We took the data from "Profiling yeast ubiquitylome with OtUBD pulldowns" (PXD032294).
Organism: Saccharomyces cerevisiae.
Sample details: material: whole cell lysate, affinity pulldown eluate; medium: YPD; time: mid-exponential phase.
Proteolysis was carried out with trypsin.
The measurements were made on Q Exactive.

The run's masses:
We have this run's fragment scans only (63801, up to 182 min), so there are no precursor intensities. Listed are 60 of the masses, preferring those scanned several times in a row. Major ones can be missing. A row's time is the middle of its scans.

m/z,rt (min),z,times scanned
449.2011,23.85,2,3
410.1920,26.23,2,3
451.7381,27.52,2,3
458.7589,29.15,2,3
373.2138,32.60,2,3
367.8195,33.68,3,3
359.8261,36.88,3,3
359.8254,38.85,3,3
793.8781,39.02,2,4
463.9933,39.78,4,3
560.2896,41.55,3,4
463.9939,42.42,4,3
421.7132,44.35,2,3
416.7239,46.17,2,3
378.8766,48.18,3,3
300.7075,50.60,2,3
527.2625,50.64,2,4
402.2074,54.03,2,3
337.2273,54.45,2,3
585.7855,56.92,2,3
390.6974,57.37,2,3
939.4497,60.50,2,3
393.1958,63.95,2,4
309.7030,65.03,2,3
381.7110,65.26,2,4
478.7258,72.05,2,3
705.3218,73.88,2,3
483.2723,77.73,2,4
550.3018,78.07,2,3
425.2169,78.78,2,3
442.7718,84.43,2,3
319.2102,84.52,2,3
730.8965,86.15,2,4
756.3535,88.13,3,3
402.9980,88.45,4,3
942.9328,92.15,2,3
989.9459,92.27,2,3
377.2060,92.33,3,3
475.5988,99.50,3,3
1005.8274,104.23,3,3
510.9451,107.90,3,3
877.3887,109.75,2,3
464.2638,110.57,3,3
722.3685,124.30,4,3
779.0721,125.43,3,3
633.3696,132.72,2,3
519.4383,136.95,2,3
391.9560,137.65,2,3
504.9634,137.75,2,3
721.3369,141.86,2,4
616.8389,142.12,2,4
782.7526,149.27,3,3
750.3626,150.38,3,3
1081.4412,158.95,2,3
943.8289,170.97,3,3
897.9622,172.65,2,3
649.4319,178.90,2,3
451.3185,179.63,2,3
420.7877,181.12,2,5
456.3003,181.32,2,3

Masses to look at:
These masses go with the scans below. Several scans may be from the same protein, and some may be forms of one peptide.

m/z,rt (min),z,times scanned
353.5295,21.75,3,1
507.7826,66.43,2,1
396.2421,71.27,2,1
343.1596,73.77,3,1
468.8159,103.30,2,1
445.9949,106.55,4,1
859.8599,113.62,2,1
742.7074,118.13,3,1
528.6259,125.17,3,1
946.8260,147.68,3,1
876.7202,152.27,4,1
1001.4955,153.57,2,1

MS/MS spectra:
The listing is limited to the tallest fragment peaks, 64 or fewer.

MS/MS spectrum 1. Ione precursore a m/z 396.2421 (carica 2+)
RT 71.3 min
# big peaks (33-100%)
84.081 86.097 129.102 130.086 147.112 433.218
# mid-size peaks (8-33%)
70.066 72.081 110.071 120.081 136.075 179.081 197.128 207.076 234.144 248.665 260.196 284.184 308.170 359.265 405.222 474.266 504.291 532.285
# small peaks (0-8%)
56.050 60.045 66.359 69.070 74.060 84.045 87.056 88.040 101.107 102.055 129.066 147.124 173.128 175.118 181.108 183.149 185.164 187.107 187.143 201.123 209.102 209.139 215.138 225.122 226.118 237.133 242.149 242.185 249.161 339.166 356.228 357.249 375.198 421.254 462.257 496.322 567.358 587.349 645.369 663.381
Hits: {"(pyro)-QIAHVLK": 0.99}
Identified fragments: 147.112 (y1), 260.196 (y2), 359.265 (y3), 496.322 (y4), 248.665 (y4^2), 567.358 (y5), 284.184 (y5^2), 225.122 (b2), 433.218 (b4), 532.285 (b5), 645.369 (b6), 129.102 (y1-H2O), 130.086 (y1-NH3), 242.185 (y2-H2O), 84.045 (a1), 197.128 (a2), 405.222 (a4), 504.291 (a5), 181.108 (internal-AH-CO), 209.102 (internal-AH), 209.139 (internal-HV-CO), 237.133 (internal-HV), 308.170 (internal-AHV), 421.254 (internal-IAHV), 72.081 (immonium V), 84.081 (immonium K-NH3), 86.097 (immonium L/I), 101.107 (immonium K), 110.071 (immonium H)

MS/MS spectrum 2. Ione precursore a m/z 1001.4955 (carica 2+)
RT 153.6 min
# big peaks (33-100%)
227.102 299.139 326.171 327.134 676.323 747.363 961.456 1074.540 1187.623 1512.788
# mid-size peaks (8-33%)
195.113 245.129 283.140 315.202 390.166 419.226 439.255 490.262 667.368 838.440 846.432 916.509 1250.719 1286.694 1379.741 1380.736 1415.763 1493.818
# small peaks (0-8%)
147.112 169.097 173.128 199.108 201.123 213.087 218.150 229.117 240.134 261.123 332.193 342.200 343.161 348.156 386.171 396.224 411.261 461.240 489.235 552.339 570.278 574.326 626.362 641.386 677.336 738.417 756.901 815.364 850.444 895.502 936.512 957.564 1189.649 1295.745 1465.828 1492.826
Hits: {"YYYPEVILDVAGEASNAK": 0.99}
Identified fragments: 147.112 (y1), 218.150 (y2), 332.193 (y3), 419.226 (y4), 490.262 (y5), 676.323 (y7), 747.363 (y8), 846.432 (y9), 961.456 (y10), 1074.540 (y11), 1187.623 (y12), 1286.694 (y13), 1512.788 (y15), 756.901 (y15^2), 838.440 (y16^2), 327.134 (b2), 815.364 (b6), 201.123 (y2-NH3), 299.139 (a2), 199.108 (internal-PE-CO), 227.102 (internal-PE), 229.117 (internal-EV), 261.123 (internal-YP), 326.171 (internal-PEV), 342.200 (internal-EVI), 343.161 (internal-DVAG), 390.166 (internal-YPE), 439.255 (internal-PEVI), 489.235 (internal-YPEV), 552.339 (internal-PEVIL), 667.368 (internal-PEVILD)

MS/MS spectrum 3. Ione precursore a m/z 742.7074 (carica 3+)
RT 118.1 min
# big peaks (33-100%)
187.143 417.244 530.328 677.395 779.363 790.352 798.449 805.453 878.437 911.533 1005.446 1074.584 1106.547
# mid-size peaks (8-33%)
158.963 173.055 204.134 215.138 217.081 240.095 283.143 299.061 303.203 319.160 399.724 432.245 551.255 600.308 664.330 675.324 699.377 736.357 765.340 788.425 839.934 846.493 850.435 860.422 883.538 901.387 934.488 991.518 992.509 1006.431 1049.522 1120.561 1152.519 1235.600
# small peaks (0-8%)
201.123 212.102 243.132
Hits: {"RPSTASVVLYFSQN(deam)GGEIDGK": 0.95}
Identified fragments: 204.134 (y2), 319.160 (y3), 432.245 (y4), 675.324 (y7), 790.352 (y8), 1005.446 (y10), 1152.519 (y11), 600.308 (b6), 699.377 (b7), 798.449 (b8), 399.724 (b8^2), 911.533 (b9), 1074.584 (b10), 901.387 (y9-NH3), 883.538 (a9)

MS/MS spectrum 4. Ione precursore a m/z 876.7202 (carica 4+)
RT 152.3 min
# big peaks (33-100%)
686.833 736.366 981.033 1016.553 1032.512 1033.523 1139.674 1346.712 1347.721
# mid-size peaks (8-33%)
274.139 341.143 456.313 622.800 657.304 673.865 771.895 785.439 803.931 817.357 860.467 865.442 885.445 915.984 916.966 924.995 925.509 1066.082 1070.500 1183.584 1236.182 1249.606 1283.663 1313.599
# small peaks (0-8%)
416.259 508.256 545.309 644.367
Hits: unassigned

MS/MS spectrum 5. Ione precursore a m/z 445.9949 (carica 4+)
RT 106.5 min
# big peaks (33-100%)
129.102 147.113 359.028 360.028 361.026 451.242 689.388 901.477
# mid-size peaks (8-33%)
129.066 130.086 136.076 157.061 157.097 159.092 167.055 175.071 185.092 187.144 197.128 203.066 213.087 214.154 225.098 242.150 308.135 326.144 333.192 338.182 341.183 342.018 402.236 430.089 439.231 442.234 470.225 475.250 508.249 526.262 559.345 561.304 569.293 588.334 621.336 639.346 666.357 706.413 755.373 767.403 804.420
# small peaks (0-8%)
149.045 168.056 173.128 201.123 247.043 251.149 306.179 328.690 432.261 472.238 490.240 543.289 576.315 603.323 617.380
Hits: {"TSHLSLQIPDKEVWK": 0.99}
Identified fragments: 147.113 (y1), 333.192 (y2), 432.261 (y3), 561.304 (y4), 804.420 (y6), 901.477 (y7), 451.242 (y7^2), 326.144 (b3), 439.231 (b4), 526.262 (b5), 639.346 (b6), 767.403 (b7), 129.102 (y1-H2O), 130.086 (y1-NH3), 543.289 (y4-H2O), 442.234 (y7-H2O^2), 308.135 (b3-H2O), 508.249 (b5-H2O), 621.336 (b6-H2O), 666.357 (b12-H2O^2), 173.128 (internal-LS-CO), 185.092 (internal-PD-CO), 201.123 (internal-LS), 213.087 (internal-PD), 214.154 (internal-LQ-CO), 225.098 (internal-SH), 242.150 (internal-LQ), 251.149 (internal-HL), 338.182 (internal-SHL), 341.183 (internal-PDK), 470.225 (internal-PDKE), 472.238 (internal-DKEV), 569.293 (internal-PDKEV), 755.373 (internal-PDKEVW), 159.092 (immonium W)

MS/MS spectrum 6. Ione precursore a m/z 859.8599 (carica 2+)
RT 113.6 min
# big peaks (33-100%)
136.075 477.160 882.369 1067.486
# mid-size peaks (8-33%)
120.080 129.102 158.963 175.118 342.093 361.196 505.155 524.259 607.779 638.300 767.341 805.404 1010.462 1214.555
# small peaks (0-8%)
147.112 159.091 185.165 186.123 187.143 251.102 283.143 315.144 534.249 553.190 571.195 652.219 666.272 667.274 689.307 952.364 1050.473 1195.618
Hits: {"(pyro)-QDDYFGKDENYWR": 0.99}
Identified fragments: 175.118 (y1), 361.196 (y2), 524.259 (y3), 638.300 (y4), 767.341 (y5), 882.369 (y6), 1010.462 (y7), 1067.486 (y8), 534.249 (y8^2), 1214.555 (y9), 607.779 (y9^2), 689.307 (y10^2), 342.093 (b3), 505.155 (b4), 652.219 (b5), 952.364 (b8), 477.160 (a4), 186.123 (internal-GK), 120.080 (immonium F), 136.075 (immonium Y), 159.091 (immonium W)

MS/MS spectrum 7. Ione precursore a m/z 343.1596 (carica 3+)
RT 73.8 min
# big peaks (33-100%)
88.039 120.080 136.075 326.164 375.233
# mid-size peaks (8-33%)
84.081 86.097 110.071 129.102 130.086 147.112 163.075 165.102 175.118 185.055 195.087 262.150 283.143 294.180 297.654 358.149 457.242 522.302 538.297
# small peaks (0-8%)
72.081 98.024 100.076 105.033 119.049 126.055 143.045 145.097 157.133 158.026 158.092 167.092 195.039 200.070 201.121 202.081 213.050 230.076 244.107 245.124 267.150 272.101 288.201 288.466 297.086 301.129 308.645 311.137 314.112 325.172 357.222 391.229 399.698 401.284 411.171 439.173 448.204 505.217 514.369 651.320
Hits: {"DNFGHYFK": 0.99}
Identified fragments: 147.112 (y1), 294.180 (y2), 457.242 (y3), 297.654 (y4^2), 651.320 (y5), 326.164 (y5^2), 399.698 (y6^2), 230.076 (b2), 129.102 (y1-H2O), 130.086 (y1-NH3), 448.204 (y7-NH3^2), 213.050 (b2-NH3), 88.039 (a1), 202.081 (a2), 167.092 (internal-GH-CO), 195.087 (internal-GH), 283.143 (internal-YF-CO), 301.129 (internal-HY), 311.137 (internal-YF), 358.149 (internal-GHY), 505.217 (internal-FGHY), 84.081 (immonium K-NH3), 110.071 (immonium H), 120.080 (immonium F), 136.075 (immonium Y)

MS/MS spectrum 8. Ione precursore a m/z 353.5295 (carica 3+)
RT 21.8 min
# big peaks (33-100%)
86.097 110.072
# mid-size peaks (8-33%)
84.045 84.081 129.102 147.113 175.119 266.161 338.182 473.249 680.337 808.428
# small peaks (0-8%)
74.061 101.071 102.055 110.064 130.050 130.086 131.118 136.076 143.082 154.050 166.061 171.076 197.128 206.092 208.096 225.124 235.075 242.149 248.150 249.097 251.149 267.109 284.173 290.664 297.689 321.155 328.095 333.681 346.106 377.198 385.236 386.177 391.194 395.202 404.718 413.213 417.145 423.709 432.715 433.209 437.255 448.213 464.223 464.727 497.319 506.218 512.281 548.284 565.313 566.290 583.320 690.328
Hits: {"IHKNEVYR": 0.99}
Identified fragments: 175.119 (y1), 338.182 (y2), 437.255 (y3), 566.290 (y4), 680.337 (y5), 808.428 (y6), 404.718 (y6^2), 473.249 (y7^2), 251.149 (b2), 321.155 (y2-NH3), 548.284 (y4-H2O), 464.727 (y7-NH3^2), 266.161 (internal-HK), 84.045 (immonium E-H2O), 84.081 (immonium K-NH3), 86.097 (immonium L/I), 102.055 (immonium E), 110.072 (immonium H), 136.076 (immonium Y)

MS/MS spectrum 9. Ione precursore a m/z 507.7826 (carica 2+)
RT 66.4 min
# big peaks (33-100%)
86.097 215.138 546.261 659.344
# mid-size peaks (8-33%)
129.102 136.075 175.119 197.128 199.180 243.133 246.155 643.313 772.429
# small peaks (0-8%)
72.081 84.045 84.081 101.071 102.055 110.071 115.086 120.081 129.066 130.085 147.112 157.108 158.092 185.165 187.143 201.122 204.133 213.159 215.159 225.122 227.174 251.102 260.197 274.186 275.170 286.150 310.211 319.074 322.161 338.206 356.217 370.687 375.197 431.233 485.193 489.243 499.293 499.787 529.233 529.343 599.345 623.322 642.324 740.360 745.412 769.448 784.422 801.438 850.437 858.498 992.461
Hits: {"EIILGNEAR": 0.99}
Identified fragments: 175.119 (y1), 246.155 (y2), 375.197 (y3), 489.243 (y4), 546.261 (y5), 659.344 (y6), 772.429 (y7), 243.133 (b2), 356.217 (b3), 157.108 (y1-H2O), 158.092 (y1-NH3), 529.233 (y5-NH3), 642.324 (y6-NH3), 225.122 (b2-H2O), 338.206 (b3-H2O), 102.055 (a1), 215.138 (a2), 199.180 (internal-II-CO), 227.174 (internal-II), 84.045 (immonium E-H2O), 86.097 (immonium L/I)

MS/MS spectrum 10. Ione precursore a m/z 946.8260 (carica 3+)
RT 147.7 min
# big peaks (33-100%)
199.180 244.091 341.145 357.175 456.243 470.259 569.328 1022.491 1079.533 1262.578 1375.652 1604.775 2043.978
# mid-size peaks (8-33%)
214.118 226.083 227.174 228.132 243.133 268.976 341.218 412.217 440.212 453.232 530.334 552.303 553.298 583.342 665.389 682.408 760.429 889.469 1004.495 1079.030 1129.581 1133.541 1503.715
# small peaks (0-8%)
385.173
Hits: {"LINELVIPENVTQLEEDETEKNLR": 0.99}
Identified fragments: 530.334 (y4), 760.429 (y6), 889.469 (y7), 1004.495 (y8), 1133.541 (y9), 1262.578 (y10), 1375.652 (y11), 1503.715 (y12), 1604.775 (y13), 2043.978 (y17), 1022.491 (y17^2), 1079.030 (y18^2), 227.174 (b2), 341.218 (b3), 470.259 (b4), 583.342 (b5), 682.408 (b6), 453.232 (b4-NH3), 665.389 (b6-NH3), 199.180 (a2), 214.118 (internal-NV), 226.083 (internal-NE-H2O), 228.132 (internal-IN), 243.133 (internal-EL), 244.091 (internal-NE), 341.145 (internal-PEN), 357.175 (internal-INE), 440.212 (internal-PENV), 456.243 (internal-NELV), 1079.533 (y18^2 13C)

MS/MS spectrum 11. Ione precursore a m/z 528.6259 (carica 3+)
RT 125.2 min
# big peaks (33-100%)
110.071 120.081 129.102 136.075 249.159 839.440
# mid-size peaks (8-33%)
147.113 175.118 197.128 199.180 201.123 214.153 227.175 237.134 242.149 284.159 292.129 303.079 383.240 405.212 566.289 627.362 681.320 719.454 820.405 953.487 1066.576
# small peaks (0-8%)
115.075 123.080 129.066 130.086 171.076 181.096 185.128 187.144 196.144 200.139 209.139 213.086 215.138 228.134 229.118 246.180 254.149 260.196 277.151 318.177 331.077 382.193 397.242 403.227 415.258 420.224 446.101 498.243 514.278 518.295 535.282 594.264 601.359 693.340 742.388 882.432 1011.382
Hits: {"LYQIINPDLMHVK": 0.99}
Identified fragments: 147.113 (y1), 246.180 (y2), 383.240 (y3), 514.278 (y4), 627.362 (y5), 742.388 (y6), 839.440 (y7), 420.224 (y7^2), 953.487 (y8), 1066.576 (y9), 277.151 (b2), 405.212 (b3), 518.295 (b4), 129.102 (y1-H2O), 130.086 (y1-NH3), 249.159 (a2), 199.180 (internal-II-CO), 200.139 (internal-IN-CO), 201.123 (internal-DL-CO), 209.139 (internal-HV-CO), 213.086 (internal-PD), 214.153 (internal-QI-CO), 227.175 (internal-II), 228.134 (internal-IN), 229.118 (internal-DL), 237.134 (internal-HV), 242.149 (internal-QI), 292.129 (internal-YQ), 382.193 (internal-LMH), 594.264 (internal-PDLMH), 693.340 (internal-PDLMHV), 110.071 (immonium H), 136.075 (immonium Y)

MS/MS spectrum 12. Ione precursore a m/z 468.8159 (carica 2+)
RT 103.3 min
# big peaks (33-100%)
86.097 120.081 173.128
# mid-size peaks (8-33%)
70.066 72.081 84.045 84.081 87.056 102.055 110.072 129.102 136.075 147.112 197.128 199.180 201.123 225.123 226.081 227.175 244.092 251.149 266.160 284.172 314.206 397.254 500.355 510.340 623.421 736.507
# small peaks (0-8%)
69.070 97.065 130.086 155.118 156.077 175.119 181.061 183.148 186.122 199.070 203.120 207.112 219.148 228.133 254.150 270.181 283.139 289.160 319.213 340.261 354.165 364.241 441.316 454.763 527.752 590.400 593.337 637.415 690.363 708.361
Hits: {"SILLILHK": 0.99}
Identified fragments: 147.112 (y1), 284.172 (y2), 397.254 (y3), 510.340 (y4), 623.421 (y5), 736.507 (y6), 201.123 (b2), 314.206 (b3), 129.102 (y1-H2O), 130.086 (y1-NH3), 266.160 (y2-H2O), 173.128 (a2), 199.180 (internal-IL-CO), 227.175 (internal-IL), 251.149 (internal-LH), 340.261 (internal-ILL), 84.081 (immonium K-NH3), 86.097 (immonium L/I), 110.072 (immonium H)

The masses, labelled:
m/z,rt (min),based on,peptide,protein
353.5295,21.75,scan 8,IHKNEVYR,CWH41
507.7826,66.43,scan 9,EIILGNEAR,CWH41
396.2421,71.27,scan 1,(pyro)-QIAHVLK,CWH41
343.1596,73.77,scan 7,DNFGHYFK,CWH41
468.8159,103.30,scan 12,SILLILHK,NOC4
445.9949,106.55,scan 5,TSHLSLQIPDKEVWK,CWH41
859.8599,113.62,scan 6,(pyro)-QDDYFGKDENYWR,CWH41
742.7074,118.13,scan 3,RPSTASVVLYFSQN(deam)GGEIDGK,CWH41
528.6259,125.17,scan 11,LYQIINPDLMHVK,NOC4
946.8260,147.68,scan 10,LINELVIPENVTQLEEDETEKNLR,NOC4
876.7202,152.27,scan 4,unlabelled,-
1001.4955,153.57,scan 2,YYYPEVILDVAGEASNAK,CWH41

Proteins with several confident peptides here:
- Scans 1, 2, 3, 5, 6, 7, 8 and 9: 8 peptides of Mannosyl-oligosaccharide glucosidase (CWH41, P53008). These scans cover residues 149-169, 201-208, 226-240, 462-470, 579-586, 631-637, 732-744 and 761-778 of its 833 residues.
- Scans 10, 11 and 12: 3 peptides of Nucleolar complex protein 4 (NOC4, Q06512). These scans cover residues 30-53, 276-283 and 341-353 of its 552 residues.